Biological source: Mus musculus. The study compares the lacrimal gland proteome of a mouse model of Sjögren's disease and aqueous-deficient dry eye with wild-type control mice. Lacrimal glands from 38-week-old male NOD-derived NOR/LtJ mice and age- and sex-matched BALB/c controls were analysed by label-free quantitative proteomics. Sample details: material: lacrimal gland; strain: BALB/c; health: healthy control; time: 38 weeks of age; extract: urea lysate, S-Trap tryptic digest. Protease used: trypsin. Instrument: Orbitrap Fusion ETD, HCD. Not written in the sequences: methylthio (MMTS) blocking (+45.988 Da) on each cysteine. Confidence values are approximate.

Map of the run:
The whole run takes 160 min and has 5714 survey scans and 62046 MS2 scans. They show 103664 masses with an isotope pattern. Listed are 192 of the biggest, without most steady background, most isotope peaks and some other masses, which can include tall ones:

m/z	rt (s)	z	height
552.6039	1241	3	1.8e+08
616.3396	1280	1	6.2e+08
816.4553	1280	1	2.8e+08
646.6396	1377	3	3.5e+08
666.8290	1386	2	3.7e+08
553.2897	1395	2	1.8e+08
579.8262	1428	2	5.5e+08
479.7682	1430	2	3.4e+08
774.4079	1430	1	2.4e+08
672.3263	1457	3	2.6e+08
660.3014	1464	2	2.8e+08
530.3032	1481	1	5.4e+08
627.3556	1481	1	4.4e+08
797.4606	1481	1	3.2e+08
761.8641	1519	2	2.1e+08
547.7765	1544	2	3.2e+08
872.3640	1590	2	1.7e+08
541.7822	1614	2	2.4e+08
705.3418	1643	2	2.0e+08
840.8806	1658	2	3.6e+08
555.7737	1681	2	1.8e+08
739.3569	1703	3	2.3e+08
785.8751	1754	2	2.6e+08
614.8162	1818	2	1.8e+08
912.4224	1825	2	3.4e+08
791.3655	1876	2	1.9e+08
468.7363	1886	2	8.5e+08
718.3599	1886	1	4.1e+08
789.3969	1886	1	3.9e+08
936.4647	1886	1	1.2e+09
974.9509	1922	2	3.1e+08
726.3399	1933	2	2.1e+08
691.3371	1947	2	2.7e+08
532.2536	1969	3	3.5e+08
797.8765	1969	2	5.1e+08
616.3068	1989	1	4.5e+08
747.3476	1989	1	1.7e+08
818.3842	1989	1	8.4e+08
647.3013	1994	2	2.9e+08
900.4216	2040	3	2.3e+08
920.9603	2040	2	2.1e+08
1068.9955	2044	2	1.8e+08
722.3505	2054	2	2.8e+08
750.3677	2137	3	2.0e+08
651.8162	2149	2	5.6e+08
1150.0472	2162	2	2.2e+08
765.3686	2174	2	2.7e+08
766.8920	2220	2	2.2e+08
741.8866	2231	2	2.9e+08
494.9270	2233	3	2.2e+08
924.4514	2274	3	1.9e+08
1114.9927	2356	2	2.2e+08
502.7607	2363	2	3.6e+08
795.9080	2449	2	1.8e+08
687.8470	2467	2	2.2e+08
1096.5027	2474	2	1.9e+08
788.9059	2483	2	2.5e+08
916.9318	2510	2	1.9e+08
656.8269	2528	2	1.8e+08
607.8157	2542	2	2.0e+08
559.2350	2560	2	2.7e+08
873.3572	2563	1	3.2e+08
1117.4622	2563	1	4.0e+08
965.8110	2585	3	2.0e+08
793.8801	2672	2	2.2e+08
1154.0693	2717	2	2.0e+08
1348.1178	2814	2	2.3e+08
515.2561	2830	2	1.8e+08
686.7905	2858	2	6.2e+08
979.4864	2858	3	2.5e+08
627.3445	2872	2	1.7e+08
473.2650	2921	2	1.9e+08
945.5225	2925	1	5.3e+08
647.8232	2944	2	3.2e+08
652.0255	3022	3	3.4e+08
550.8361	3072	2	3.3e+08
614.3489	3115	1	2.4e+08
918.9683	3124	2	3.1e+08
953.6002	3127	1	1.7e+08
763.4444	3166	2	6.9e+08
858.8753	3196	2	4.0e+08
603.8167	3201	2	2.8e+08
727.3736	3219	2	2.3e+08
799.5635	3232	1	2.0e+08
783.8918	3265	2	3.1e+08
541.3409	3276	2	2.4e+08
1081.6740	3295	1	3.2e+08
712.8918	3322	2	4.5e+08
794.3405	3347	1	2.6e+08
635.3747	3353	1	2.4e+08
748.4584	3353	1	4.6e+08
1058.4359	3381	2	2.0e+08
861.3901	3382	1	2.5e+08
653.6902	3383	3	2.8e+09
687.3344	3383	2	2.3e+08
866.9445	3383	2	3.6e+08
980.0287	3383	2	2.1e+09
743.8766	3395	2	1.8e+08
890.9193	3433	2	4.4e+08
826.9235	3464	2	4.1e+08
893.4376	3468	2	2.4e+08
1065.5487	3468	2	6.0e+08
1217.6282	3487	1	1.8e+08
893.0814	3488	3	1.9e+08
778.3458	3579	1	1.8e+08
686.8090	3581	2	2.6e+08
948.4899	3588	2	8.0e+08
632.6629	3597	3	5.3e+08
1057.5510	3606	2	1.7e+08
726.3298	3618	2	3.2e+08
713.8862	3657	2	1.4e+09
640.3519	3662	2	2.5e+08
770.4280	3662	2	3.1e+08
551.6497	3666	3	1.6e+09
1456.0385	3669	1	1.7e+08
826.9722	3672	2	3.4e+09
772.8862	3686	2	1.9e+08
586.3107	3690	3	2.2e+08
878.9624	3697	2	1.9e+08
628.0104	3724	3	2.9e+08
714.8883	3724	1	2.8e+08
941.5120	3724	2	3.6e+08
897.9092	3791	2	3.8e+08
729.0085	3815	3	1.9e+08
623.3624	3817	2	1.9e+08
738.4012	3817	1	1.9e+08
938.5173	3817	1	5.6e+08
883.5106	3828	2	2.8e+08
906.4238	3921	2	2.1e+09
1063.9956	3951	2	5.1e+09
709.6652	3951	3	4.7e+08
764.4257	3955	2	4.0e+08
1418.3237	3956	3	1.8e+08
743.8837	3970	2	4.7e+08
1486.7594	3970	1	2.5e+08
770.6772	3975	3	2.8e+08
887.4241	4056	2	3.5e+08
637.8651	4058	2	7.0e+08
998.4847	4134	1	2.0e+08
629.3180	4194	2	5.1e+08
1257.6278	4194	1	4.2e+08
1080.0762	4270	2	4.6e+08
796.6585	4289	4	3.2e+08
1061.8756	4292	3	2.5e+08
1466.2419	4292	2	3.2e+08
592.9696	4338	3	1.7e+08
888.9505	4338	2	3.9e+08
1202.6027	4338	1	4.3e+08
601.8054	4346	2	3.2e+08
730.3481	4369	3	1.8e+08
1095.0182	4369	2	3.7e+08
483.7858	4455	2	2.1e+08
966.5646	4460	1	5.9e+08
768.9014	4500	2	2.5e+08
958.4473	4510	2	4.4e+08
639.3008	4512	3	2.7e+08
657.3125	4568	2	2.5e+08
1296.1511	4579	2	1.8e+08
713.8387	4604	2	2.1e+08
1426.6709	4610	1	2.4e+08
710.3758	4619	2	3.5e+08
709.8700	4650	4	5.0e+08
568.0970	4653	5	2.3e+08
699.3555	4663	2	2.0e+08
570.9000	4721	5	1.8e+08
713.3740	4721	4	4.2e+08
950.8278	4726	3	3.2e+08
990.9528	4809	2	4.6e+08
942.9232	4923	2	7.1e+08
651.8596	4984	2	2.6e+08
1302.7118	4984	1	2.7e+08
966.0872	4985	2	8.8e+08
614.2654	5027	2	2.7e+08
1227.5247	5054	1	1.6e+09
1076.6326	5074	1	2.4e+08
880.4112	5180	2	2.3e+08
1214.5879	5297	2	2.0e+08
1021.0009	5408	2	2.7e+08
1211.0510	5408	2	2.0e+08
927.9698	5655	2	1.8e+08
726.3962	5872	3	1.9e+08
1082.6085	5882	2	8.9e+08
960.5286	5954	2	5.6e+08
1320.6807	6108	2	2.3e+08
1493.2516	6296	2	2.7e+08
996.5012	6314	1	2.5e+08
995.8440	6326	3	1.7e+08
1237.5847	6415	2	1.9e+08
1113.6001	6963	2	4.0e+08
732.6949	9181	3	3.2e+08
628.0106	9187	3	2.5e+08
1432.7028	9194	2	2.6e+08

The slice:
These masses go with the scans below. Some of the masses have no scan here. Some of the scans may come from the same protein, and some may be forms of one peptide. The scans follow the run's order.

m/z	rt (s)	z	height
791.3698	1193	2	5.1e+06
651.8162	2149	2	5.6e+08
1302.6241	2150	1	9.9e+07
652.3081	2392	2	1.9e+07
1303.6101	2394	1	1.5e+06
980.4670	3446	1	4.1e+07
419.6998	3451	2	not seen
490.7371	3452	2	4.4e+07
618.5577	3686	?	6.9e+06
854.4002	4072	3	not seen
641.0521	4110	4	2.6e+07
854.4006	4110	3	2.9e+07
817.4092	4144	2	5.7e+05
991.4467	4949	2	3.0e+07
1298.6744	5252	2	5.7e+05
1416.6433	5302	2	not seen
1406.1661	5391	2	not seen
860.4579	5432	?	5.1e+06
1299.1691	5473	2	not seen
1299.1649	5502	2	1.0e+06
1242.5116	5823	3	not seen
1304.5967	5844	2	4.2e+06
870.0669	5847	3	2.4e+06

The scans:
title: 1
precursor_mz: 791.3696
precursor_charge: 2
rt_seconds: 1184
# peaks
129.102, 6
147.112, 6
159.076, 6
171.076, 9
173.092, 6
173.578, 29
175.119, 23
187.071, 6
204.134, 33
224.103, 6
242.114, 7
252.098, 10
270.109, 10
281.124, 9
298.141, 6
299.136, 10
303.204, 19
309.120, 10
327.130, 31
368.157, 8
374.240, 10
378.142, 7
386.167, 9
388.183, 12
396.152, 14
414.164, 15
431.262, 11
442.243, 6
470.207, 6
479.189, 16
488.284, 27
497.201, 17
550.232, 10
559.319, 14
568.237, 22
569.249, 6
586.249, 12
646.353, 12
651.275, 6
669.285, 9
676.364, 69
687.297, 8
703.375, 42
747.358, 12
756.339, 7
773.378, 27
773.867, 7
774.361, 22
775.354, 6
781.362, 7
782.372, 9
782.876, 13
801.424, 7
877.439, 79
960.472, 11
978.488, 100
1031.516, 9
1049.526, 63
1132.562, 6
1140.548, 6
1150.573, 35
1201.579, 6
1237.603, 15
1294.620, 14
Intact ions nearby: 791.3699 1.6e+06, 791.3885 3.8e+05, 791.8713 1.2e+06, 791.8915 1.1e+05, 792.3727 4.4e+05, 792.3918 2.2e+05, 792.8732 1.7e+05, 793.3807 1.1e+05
Annotation:
y1-H2O	129.102
y1	147.112
a2	159.076
int. TA	173.092
b2	187.071
y2	204.134
b3-H2O	270.109
y3	303.204
b4-H2O	327.130
y4	374.240
b5-H2O	414.164
y5	431.262
y6	488.284
y7	559.319
b7-H2O	586.249
y8	646.353
b8-H2O	687.297
y9	703.375
y10-NH3	773.378
precursor-H2O++	782.372
precursor-H2O++ iso1	782.876
y11	877.439
y12-H2O	960.472
y12	978.488
y13-H2O	1031.516
y13	1049.526
y14-H2O	1132.562
y14	1150.573
y15	1237.603
y16	1294.620
Candidate: EGTGSTATSSGSAGGAVGK
Match probability: 99%

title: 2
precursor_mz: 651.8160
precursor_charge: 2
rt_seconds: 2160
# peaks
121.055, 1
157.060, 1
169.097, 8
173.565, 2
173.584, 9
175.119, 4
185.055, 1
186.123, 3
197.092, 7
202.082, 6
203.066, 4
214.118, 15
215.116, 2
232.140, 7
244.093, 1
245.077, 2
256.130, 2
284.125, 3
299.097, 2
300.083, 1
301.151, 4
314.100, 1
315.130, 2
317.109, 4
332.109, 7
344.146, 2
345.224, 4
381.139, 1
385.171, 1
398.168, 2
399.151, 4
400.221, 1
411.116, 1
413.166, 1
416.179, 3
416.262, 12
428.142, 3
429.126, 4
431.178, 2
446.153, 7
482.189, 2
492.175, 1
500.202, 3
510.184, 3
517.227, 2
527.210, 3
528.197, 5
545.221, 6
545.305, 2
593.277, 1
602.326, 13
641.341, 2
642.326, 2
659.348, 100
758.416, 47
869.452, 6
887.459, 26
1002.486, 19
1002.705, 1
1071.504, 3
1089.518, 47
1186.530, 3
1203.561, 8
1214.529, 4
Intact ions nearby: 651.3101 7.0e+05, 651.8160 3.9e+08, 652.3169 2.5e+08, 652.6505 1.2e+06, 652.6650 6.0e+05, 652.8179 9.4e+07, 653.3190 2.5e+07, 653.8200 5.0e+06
Annotation:
y1	175.119
int. SD-H2O	185.055
a2	186.123
b2-NH3	197.092
int. NS	202.082
int. SD	203.066
b2	214.118
y2-NH3	215.116
y2	232.140
int. GGE	244.093
int. DE	245.077
b3-NH3	284.125
int. NSD-H2O	299.097
b3	301.151
int. SDE-H2O	314.100
int. GGEA	315.130
int. NSD	317.109
int. SDE	332.109
int. DEV	344.146
y3	345.224
b4-H2O	398.168
b4-NH3	399.151
b4	416.179
y4	416.262
int. SDEV	431.178
int. NSDE	446.153
a5	517.227
b5-H2O	527.210
b5-NH3	528.197
b5	545.221
y5	545.305
y12-H2O++	593.277
y6	602.326
y7-H2O	641.341
y7-NH3	642.326
y7	659.348
y8	758.416
y9-H2O	869.452
y9	887.459
y10	1002.486
b11	1071.504
y11	1089.518
y12-NH3	1186.530
y12	1203.561
Candidate: VNSDEVGGEALGR
Match probability: 99%

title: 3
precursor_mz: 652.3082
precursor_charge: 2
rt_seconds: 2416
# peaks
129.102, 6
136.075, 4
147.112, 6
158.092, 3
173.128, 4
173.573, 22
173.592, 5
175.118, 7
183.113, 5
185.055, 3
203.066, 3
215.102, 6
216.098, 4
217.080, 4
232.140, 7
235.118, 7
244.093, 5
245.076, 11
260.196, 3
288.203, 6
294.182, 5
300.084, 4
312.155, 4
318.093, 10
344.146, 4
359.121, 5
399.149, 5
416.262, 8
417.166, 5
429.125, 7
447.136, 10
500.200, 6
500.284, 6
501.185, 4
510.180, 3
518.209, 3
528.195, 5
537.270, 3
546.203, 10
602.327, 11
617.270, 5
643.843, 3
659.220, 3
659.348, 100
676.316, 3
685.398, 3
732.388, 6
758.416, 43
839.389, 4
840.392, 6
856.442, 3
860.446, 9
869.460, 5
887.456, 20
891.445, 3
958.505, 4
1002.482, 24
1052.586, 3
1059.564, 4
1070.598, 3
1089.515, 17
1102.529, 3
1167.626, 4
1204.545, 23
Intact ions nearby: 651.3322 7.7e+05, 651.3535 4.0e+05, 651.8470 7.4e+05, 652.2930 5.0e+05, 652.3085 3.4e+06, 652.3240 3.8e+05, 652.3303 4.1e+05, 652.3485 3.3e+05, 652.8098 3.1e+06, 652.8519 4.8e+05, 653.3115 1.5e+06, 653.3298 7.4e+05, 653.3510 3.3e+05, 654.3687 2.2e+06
Relative to scan 2, this peptide measures about 0.98 Da heavier. The peaks in common include scan 2's y2, y4, y6, y7, y8, y9, y10 and y11. Moved by the same mass: scan 2's b2 to 215.102, b4 to 417.166, b5 to 546.203, y12 to 1204.545.
Annotation:
y1-NH3	158.092
y1	175.118
int. N(+0.98)S-H2O	185.055
int. N(+0.98)S	203.066
b2	215.102
int. DE-CO	217.080
y2	232.140
int. GGE	244.093
int. DE	245.076
int. N(+0.98)SD-H2O	300.084
int. N(+0.98)SD	318.093
int. DEV	344.146
b4-H2O	399.149
y4	416.262
b4	417.166
int. N(+0.98)SDE	447.136
a5	518.209
b5-H2O	528.195
b5	546.203
y6	602.327
y7	659.348
y8	758.416
y9	887.456
y10	1002.482
y11	1089.515
y12	1204.545
Candidate: VN(+0.98)SDEVGGEALGR
Match probability: 99%

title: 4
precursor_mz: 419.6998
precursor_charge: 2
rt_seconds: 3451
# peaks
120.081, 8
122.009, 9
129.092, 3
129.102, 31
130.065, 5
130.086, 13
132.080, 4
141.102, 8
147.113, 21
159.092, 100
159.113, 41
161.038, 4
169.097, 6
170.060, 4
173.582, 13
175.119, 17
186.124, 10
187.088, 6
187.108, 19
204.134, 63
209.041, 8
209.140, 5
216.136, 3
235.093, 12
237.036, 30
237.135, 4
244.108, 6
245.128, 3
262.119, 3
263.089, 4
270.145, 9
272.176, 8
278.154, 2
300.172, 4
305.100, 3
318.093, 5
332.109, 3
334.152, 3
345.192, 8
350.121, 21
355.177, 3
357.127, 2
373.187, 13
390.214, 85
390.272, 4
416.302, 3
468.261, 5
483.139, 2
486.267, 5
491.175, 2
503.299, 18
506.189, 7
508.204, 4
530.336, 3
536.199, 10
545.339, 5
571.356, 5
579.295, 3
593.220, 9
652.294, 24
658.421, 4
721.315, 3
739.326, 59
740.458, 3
Annotation:
y1-H2O	129.102
y1-NH3	130.086
y1	147.113
Imm-W	159.092
a2	159.113
b2-H2O	169.097
y2-H2O	186.124
b2	187.108
y2	204.134
int. SC-CO	209.041
int. CL-CO	235.093
int. SC	237.036
int. WG	244.108
int. CL	263.089
int. LW-CO	272.176
int. LW	300.172
b3-H2O	318.093
int. SCL-H2O	332.109
int. SCL	350.121
y3-NH3	373.187
y3	390.214
y4-NH3	486.267
y4	503.299
int. CLWG	506.189
int. SCLW	536.199
y5	652.294
y6-H2O	721.315
y6	739.326
Candidate: VSCLWGK
Match probability: 99%

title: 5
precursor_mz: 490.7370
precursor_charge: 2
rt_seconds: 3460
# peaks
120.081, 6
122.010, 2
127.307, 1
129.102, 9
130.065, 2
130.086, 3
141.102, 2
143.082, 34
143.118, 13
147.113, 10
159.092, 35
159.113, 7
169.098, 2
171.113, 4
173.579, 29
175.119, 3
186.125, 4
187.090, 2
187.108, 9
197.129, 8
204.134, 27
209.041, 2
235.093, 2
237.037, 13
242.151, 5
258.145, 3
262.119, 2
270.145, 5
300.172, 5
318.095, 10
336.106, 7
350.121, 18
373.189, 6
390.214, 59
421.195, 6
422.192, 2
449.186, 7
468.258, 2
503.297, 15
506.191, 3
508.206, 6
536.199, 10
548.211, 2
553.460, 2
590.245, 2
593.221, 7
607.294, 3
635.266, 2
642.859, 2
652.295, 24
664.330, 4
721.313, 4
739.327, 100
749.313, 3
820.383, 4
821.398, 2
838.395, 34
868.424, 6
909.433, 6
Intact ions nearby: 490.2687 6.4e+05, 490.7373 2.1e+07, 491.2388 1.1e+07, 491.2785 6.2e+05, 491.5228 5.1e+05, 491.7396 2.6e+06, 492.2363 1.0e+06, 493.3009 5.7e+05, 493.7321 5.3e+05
Against scan 4, this peptide measures about 142.07 Da heavier. The peaks in common include that scan's y1, y2, y3, y4, y5 and y6.
Annotation:
y1-H2O	129.102
y1-NH3	130.086
b2	143.082
int. AV-CO	143.118
y1	147.113
Imm-W	159.092
int. AV	171.113
y2-H2O	186.125
y2-NH3	187.108
y2	204.134
int. SC-CO	209.041
int. SC	237.037
b3	242.151
int. AVS	258.145
int. LW	300.172
int. VSC-H2O	318.095
int. VSC	336.106
int. SCL	350.121
y3-NH3	373.189
y3	390.214
int. VSCL	449.186
y4	503.297
int. CLWG	506.191
int. SCLW	536.199
y5-NH3	635.266
y5	652.295
y6-H2O	721.313
y6	739.327
y7-H2O	820.383
y7	838.395
y8	909.433
Candidate: AAVSCLWGK
Match probability: 99%

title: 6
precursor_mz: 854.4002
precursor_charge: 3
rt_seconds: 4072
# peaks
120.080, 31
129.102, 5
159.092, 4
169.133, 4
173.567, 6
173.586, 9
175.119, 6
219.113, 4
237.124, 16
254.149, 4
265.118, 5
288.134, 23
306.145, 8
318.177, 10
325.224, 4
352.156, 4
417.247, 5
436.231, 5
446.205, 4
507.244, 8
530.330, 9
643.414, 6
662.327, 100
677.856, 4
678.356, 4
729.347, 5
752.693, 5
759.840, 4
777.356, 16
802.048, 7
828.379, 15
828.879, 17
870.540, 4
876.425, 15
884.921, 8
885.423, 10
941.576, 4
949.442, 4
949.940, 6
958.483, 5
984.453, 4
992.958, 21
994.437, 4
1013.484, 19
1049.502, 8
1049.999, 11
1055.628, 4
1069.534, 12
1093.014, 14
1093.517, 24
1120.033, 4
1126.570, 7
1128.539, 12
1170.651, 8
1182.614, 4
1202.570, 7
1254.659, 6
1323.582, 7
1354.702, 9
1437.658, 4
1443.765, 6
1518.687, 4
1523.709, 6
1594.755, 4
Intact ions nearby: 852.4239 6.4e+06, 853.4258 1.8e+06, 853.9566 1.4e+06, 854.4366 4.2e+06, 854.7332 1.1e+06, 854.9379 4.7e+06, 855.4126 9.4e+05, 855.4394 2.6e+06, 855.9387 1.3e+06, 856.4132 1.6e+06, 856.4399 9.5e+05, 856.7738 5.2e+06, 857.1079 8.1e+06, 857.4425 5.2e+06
Annotation:
Imm-F	120.080
y1	175.119
int. FA	219.113
b3-H2O	288.134
b3	306.145
y3	436.231
b5-H2O	446.205
y8++	507.244
y5	662.327
y19+++	752.693
y12++	759.840
y6	777.356
y13++	828.379
y13++ iso1	828.879
y7	876.425
y14++	884.921
y14++ iso1	885.423
y15++	949.442
y15++ iso1	949.940
y16-NH3++	984.453
y16++	992.958
y8	1013.484
y17++	1049.502
y17++ iso1	1049.999
y18++	1093.014
y18++ iso1	1093.517
y19-NH3++	1120.033
y9	1126.570
y19++	1128.539
y10	1254.659
y12	1518.687
Candidate: GTFASLSELHCDKLHVDPENFR
Match probability: 99%
Likely co-fragmented peptide: TYSWDNAQVILVGNK [z=2] - b2 265.118, y3 318.177, y4 417.247, y5 530.330, y6 643.414, y8 870.540, y9 941.576, y10 1055.628, y11 1170.651, y13 1443.765

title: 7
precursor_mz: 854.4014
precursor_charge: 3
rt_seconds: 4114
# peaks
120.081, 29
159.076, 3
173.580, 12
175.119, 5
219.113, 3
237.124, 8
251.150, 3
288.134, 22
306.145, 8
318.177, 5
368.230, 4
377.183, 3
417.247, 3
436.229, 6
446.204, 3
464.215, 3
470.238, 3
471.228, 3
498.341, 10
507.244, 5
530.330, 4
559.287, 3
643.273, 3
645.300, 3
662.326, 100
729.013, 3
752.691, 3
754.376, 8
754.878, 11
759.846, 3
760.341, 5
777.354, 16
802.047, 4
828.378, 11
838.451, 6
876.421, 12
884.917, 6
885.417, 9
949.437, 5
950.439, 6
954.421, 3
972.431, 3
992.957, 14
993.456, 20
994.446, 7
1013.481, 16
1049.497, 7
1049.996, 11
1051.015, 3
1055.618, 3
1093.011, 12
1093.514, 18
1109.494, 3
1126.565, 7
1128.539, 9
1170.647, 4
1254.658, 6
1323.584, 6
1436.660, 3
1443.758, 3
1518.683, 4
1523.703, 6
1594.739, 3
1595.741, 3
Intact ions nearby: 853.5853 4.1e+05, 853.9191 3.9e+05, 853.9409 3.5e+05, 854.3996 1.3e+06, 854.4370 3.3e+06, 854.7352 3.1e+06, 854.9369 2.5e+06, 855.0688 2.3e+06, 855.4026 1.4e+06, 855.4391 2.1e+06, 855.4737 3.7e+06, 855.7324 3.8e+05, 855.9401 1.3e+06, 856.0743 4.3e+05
Same precursor as scan 6. Shared peaks include that scan's y13++, y14++, y15++, y16++, y17++, y18++, y19++ and y19+++.
Annotation:
Imm-F	120.081
b2	159.076
y1	175.119
int. FA	219.113
int. LH	251.150
b3-H2O	288.134
b3	306.145
b4	377.183
y3	436.229
b5-H2O	446.204
b5	464.215
y8++	507.244
b6-H2O	559.287
y5-NH3	645.300
y5	662.326
y19+++	752.691
y12++	759.846
y12++ iso1	760.341
y6	777.354
y13++	828.378
y7	876.421
y14++	884.917
y14++ iso1	885.417
y15++	949.437
b17++	950.439
y16++	992.957
y16++ iso1	993.456
y8	1013.481
y17++	1049.497
y17++ iso1	1049.996
y18++	1093.011
y18++ iso1	1093.514
y9	1126.565
y19++	1128.539
y10	1254.658
y12	1518.683
Candidate: GTFASLSELHCDKLHVDPENFR
Match probability: 99%
Likely co-fragmented peptide: TYSWDNAQVILVGNK [z=2] - y3 318.177, y4 417.247, y5 530.330, y10 1055.618, y11 1170.647, y13 1443.758

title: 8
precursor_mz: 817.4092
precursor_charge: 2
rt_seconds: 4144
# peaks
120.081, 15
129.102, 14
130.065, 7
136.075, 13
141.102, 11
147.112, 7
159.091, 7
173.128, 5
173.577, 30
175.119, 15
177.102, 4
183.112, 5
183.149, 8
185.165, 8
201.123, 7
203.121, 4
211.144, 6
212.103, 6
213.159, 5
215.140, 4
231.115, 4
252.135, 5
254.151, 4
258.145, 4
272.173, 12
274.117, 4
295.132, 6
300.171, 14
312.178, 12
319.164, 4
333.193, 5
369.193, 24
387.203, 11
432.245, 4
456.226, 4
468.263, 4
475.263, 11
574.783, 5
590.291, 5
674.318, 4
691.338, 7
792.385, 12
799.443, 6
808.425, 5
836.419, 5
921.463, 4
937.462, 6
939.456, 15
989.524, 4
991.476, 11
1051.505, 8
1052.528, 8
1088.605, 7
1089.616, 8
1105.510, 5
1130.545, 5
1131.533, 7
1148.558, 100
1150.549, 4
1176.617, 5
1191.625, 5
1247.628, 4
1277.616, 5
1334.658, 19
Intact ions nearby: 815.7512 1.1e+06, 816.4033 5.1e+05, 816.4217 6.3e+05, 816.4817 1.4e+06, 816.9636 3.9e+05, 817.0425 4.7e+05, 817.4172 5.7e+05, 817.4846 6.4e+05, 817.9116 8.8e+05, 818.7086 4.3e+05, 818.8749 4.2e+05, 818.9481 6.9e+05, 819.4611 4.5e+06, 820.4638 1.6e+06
Annotation:
Imm-W	159.091
y1	175.119
int. PN	212.103
a2	272.173
int. WS	274.117
b2	300.171
b3-H2O	369.193
b3	387.203
b4-H2O	468.263
y10++	574.783
y7	836.419
y8	937.462
y9	1051.505
y10-H2O	1130.545
y10-NH3	1131.533
y10	1148.558
y11	1247.628
y12	1334.658
Candidate: IWSVPNTSCVQVVR
Match probability: 99%

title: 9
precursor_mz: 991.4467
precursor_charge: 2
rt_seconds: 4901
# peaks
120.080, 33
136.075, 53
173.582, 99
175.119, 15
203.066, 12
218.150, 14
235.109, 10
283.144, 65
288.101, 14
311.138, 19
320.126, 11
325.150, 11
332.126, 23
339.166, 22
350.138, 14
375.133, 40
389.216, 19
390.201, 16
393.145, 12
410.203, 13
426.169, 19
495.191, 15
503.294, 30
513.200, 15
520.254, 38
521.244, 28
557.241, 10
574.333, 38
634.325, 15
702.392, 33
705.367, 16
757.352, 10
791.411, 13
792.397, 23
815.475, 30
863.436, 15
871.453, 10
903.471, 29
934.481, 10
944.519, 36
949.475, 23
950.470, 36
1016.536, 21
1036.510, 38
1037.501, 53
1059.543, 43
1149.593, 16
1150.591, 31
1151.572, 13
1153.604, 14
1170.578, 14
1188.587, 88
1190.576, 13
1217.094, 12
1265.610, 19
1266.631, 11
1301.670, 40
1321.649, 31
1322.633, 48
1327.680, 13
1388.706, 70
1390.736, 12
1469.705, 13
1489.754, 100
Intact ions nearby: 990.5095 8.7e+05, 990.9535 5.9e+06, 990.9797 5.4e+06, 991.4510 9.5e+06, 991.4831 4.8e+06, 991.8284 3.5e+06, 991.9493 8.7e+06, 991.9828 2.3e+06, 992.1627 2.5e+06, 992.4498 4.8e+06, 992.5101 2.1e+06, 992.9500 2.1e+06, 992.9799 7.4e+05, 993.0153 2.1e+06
Annotation:
Imm-F	120.080
Imm-Y	136.075
y2	218.150
a2	283.144
b2	311.138
int. FGD	320.126
int. FDS-H2O	332.126
int. FDS	350.138
int. MGN(+0.98)A	375.133
y4	390.201
b3	426.169
b4-H2O	495.191
b4	513.200
y5	521.244
y6	634.325
y7	705.367
y8	792.397
y9	863.436
y10	950.470
y11	1037.501
y12	1150.591
y13	1265.610
y14	1322.633
y15	1469.705
Candidate: YFDSFGDLSSASAIMGN(+0.98)AK
Match probability: 90%

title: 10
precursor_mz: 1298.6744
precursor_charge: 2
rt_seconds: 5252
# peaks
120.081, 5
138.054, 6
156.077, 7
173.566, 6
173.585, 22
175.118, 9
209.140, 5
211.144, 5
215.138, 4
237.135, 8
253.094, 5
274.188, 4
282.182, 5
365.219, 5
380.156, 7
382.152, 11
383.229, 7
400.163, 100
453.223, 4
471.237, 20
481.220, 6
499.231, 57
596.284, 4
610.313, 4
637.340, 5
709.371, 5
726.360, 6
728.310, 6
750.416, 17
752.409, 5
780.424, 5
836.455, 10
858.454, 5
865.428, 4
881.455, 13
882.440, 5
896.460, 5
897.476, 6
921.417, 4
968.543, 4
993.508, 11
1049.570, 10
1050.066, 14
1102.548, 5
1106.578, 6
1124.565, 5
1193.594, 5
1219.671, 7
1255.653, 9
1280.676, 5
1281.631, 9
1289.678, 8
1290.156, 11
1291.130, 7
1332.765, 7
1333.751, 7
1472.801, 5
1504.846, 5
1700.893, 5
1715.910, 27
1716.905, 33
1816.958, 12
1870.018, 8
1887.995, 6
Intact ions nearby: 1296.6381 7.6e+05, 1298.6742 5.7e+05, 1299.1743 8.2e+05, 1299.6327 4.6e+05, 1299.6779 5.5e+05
Annotation:
Imm-F	120.081
y1	175.118
int. HV-CO	209.140
int. PL	211.144
int. HV	237.135
int. DH	253.094
y2	274.188
int. PLA	282.182
b3-H2O	382.152
int. PLAT	383.229
b3	400.163
a4	471.237
b4-H2O	481.220
b4	499.231
b5	596.284
y5	637.340
b6	709.371
y6	750.416
y15++	858.454
y7	865.428
b8	881.455
y8	993.508
y19++	1049.570
y19++ iso1	1050.066
y9	1106.578
y10	1219.671
precursor-H2O++	1289.678
precursor-NH3++	1290.156
y11	1332.765
y15	1715.910
y15 iso1	1716.905
y16	1816.958
y17	1887.995
Candidate: FDHVPLATPNGDILIQDLSFEVR
Match probability: 99%

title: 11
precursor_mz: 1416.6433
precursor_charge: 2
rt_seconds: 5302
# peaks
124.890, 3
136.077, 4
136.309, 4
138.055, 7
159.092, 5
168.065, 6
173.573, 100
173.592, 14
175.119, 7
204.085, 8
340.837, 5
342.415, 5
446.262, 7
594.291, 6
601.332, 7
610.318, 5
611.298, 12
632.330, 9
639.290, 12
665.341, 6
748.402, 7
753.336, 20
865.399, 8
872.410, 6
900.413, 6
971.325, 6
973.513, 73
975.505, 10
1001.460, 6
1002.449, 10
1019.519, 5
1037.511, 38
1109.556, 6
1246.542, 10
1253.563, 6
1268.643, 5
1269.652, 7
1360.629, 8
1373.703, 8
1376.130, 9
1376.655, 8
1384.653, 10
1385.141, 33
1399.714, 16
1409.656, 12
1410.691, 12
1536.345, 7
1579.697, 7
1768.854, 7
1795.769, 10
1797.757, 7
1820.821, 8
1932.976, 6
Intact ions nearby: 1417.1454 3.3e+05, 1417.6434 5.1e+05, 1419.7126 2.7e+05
Annotation:
Imm-Y	136.077
Imm-W	159.092
y1	175.119
y5-CH4SO	601.332
a5	611.298
b5	639.290
y5	665.341
y6-CH4SO	748.402
b6	753.336
a7	872.410
b7	900.413
y8-CH4SO	973.513
b8	1001.460
b17-NH3++	1002.449
y8	1037.511
b10	1246.542
y10	1253.563
precursor-CH4SO++	1384.653
b13	1579.697
b15	1795.769
Candidate: LDWSHNFTNMLGYTDPQFTELM(+15.99)R
Match probability: 90%

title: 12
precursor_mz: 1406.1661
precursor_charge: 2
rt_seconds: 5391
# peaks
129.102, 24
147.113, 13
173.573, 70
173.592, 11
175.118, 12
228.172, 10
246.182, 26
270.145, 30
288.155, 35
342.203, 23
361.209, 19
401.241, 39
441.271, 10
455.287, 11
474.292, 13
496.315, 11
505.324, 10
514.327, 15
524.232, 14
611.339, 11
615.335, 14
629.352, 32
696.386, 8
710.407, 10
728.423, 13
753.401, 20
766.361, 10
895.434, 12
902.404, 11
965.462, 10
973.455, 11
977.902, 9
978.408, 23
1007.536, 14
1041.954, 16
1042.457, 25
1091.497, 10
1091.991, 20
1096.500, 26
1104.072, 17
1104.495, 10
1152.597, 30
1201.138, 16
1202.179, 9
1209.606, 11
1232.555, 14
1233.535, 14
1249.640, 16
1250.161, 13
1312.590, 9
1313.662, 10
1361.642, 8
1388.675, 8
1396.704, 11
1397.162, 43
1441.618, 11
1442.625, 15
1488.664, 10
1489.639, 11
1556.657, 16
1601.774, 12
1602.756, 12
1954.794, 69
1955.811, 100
Annotation:
y1	175.118
b3-H2O	270.145
b3	288.155
int. LLD	342.203
b4	401.241
int. LLDV	441.271
int. ILLD	455.287
b5-H2O	496.315
b5	514.327
y4	524.232
b6-H2O	611.339
b6	629.352
b7-H2O	710.407
b7	728.423
y6	766.361
y8	965.462
y16++	977.902
y16++ iso1	978.408
y17++	1041.954
y17++ iso1	1042.457
y18++	1091.497
y18++ iso1	1091.991
y9	1096.500
y11	1312.590
precursor-NH3++	1397.162
y12	1441.618
y12 iso1	1442.625
y13	1556.657
y16	1954.794
y16 iso1	1955.811
Candidate: SSILLDVKPWDDETDMAQLETCVR with an M+1 precursor
Match probability: 90%

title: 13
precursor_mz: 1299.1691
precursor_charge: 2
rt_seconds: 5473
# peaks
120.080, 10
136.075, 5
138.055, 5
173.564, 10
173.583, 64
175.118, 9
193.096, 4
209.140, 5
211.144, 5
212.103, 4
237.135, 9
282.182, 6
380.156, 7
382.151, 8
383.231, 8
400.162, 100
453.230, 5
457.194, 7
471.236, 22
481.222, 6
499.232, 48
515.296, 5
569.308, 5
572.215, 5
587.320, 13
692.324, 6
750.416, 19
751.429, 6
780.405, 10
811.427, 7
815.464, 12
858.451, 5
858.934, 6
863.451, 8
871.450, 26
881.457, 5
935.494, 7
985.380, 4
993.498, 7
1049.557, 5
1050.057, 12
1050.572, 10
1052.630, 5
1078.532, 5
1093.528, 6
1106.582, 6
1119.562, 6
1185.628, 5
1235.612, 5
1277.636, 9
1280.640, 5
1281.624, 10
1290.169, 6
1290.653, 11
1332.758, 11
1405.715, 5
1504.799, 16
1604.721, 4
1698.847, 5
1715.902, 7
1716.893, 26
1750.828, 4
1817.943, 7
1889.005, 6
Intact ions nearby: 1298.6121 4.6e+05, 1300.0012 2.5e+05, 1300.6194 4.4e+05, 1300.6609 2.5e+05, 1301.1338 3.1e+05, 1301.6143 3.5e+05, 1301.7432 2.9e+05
Relative to scan 10, this peptide measures about 0.99 Da heavier. The peaks in common include that scan's b3, b4, b8, y1, y6, y8, y9 and y11. Moved by the same mass, divided by the ion's charge: that scan's y15 to 1716.893, y15++ to 858.934, y16 to 1817.943, y19++ to 1050.057.
Annotation:
Imm-F	120.080
y1	175.118
int. HV-CO	209.140
int. PL	211.144
int. HV	237.135
int. PLA	282.182
b3-H2O	382.151
int. PLAT	383.231
b3	400.162
a4	471.236
b4-H2O	481.222
b4	499.232
y6	750.416
b7	780.405
b16-NH3++	858.451
y15++	858.934
b8-H2O	863.451
b8	881.457
y8	993.498
y19++	1050.057
b10	1093.528
y9	1106.582
precursor-H2O++	1290.169
precursor-NH3++	1290.653
y11	1332.758
y13	1504.799
y15-H2O	1698.847
y15	1716.893
y16	1817.943
Candidate: FDHVPLATPN(+0.98)GDILIQDLSFEVR
Match probability: 85%

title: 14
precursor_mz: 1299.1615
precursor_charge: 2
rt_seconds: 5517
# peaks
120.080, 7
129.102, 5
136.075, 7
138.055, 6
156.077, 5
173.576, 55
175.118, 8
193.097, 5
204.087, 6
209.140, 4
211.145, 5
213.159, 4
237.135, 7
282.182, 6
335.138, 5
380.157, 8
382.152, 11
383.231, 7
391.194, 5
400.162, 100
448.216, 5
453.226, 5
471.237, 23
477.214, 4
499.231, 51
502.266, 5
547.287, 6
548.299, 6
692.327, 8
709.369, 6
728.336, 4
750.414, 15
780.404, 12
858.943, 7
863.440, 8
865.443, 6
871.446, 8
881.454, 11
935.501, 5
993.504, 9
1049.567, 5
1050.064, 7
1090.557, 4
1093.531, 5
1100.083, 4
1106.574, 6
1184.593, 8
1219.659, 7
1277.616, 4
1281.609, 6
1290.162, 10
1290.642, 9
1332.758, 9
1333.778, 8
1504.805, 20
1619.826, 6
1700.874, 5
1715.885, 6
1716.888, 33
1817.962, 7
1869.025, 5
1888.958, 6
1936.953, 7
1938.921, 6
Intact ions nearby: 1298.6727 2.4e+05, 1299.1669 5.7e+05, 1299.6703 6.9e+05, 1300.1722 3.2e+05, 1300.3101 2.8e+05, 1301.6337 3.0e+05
The same precursor as scan 13. The peaks in common include scan 13's y6, y8, y9, y11, y13, y15, y15++ and y19++.
Annotation:
Imm-F	120.080
y1	175.118
int. HV-CO	209.140
int. PL	211.145
int. HV	237.135
int. PLA	282.182
b3-H2O	382.152
int. PLAT	383.231
b3	400.162
a4	471.237
b4	499.231
b6	709.369
y6	750.414
b7	780.404
y15++	858.943
b8-H2O	863.440
y7	865.443
b8	881.454
y8	993.504
y19++	1050.064
b10	1093.531
y9	1106.574
y10	1219.659
precursor-H2O++	1290.162
precursor-NH3++	1290.642
y11	1332.758
y13	1504.805
y14	1619.826
b16-NH3	1715.885
y15	1716.888
y17	1888.958
Candidate: FDHVPLATPN(+0.98)GDILIQDLSFEVR
Match probability: 99%

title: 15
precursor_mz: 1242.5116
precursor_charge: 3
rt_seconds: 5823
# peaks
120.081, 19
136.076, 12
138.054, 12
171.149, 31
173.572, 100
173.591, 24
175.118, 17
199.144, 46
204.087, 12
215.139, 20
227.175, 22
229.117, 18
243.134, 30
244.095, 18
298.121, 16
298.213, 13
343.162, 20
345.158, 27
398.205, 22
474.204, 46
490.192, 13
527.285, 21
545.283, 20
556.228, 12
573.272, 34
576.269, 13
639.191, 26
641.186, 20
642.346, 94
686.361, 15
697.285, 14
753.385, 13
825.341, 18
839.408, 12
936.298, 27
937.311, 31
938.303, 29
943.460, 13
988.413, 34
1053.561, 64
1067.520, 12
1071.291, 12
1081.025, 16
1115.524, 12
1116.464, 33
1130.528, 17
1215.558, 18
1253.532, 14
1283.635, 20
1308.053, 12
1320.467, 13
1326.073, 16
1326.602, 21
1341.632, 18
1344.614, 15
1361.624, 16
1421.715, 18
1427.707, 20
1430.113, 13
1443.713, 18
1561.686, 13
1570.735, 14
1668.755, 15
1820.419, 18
Annotation:
Imm-F	120.081
Imm-Y	136.076
y1	175.118
a2	215.139
b2	243.134
y5	697.285
y6	825.341
y7	988.413
y8	1116.464
y21++	1308.053
y23++	1430.113
Candidate: LEITNCFPFPQHTEDDADFDEVQYQMEMMR
Match probability: 90%

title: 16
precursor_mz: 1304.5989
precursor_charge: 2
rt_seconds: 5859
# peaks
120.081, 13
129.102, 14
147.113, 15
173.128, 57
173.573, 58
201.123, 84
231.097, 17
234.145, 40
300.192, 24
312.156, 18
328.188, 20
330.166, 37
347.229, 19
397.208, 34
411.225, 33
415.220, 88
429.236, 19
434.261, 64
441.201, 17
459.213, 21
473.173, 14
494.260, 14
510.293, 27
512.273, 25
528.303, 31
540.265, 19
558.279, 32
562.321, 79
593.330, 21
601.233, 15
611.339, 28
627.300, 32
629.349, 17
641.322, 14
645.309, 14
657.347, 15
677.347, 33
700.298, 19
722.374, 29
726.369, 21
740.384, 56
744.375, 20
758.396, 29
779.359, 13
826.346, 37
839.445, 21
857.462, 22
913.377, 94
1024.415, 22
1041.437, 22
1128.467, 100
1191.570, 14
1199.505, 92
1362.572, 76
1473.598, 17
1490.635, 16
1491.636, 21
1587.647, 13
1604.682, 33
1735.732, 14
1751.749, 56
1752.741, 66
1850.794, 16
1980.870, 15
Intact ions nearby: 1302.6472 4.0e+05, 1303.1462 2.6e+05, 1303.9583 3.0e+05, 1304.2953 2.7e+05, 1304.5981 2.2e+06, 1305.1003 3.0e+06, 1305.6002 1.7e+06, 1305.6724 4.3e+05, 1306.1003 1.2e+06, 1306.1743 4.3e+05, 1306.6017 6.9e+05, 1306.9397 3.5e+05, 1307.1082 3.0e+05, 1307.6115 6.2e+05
Annotation:
Imm-F	120.081
y1-H2O	129.102
y1	147.113
a2	173.128
b2	201.123
int. TE	231.097
y2	234.145
b3	300.192
int. DIT-H2O	312.156
int. IVD	328.188
int. DIT	330.166
y3	347.229
b4-H2O	397.208
b4	415.220
int. VDIT	429.236
y4	434.261
int. DITE	459.213
b5-H2O	510.293
b5	528.303
y6	562.321
b6-H2O	611.339
b6	629.349
y7	677.347
b7-H2O	740.384
b7	758.396
y8	826.346
b8-H2O	839.445
b8	857.462
y9	913.377
y10-NH3	1024.415
y10	1041.437
y11	1128.467
y12	1199.505
y13	1362.572
y14-NH3	1473.598
y14	1490.635
y14 iso1	1491.636
y15-NH3	1587.647
y15	1604.682
y16	1751.749
y16 iso1	1752.741
y17	1850.794
Candidate: SIVDITEVFNQYASQSCDGASLSK
Match probability: 99%

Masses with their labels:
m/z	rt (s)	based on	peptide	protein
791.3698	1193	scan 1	EGTGSTATSSGSAGGAVGK	Eif3h
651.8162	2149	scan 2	VNSDEVGGEALGR	Hbb-b1 (or a close relative)
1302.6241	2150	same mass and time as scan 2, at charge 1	VNSDEVGGEALGR	Hbb-b1 (or a close relative)
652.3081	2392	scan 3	VN(+0.98)SDEVGGEALGR	Hbb-b1 (or a close relative)
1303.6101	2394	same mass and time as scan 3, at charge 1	VN(+0.98)SDEVGGEALGR	Hbb-b1 (or a close relative)
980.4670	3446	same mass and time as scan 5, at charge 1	AAVSCLWGK	Hbb-b1 (or a close relative)
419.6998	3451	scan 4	VSCLWGK	Hbb-b1 (or a close relative)
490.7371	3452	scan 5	AAVSCLWGK	Hbb-b1 (or a close relative)
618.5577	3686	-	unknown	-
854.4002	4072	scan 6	GTFASLSELHCDKLHVDPENFR	Hbb-b1 (or a close relative)
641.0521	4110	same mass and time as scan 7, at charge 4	GTFASLSELHCDKLHVDPENFR	Hbb-b1 (or a close relative)
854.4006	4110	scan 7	GTFASLSELHCDKLHVDPENFR	Hbb-b1 (or a close relative)
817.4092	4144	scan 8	IWSVPNTSCVQVVR	Prpf19
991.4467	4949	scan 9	YFDSFGDLSSASAIMGN(+0.98)AK	Hbb-b1 (or a close relative)
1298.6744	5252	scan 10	FDHVPLATPNGDILIQDLSFEVR	Abcd3
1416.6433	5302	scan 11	LDWSHNFTNMLGYTDPQFTELM(+15.99)R	Cs
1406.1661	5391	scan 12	SSILLDVKPWDDETDMAQLETCVR with an M+1 precursor	Eef1d
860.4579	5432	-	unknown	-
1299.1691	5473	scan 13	FDHVPLATPN(+0.98)GDILIQDLSFEVR	Abcd3
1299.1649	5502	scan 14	FDHVPLATPN(+0.98)GDILIQDLSFEVR	Abcd3
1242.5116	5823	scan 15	LEITNCFPFPQHTEDDADFDEVQYQMEMMR	Eif3h
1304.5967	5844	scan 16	SIVDITEVFNQYASQSCDGASLSK	Tchh
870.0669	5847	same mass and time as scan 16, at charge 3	SIVDITEVFNQYASQSCDGASLSK	Tchh

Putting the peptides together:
- Scans 1 and 15: 2 peptides of Eukaryotic translation initiation factor 3 subunit H (Eif3h, Q91WK2). These scans cover residues 6-24 and 76-105 of its 352 residues.
- Scans 2, 3, 4, 5, 6, 7 and 9: 5 peptides of Hemoglobin subunit beta-1 (Hbb-b1, P02088). These scans cover residues 10-31, 42-60 and 84-105 of its 147 residues. 1 of the peptides could also come from a close relative.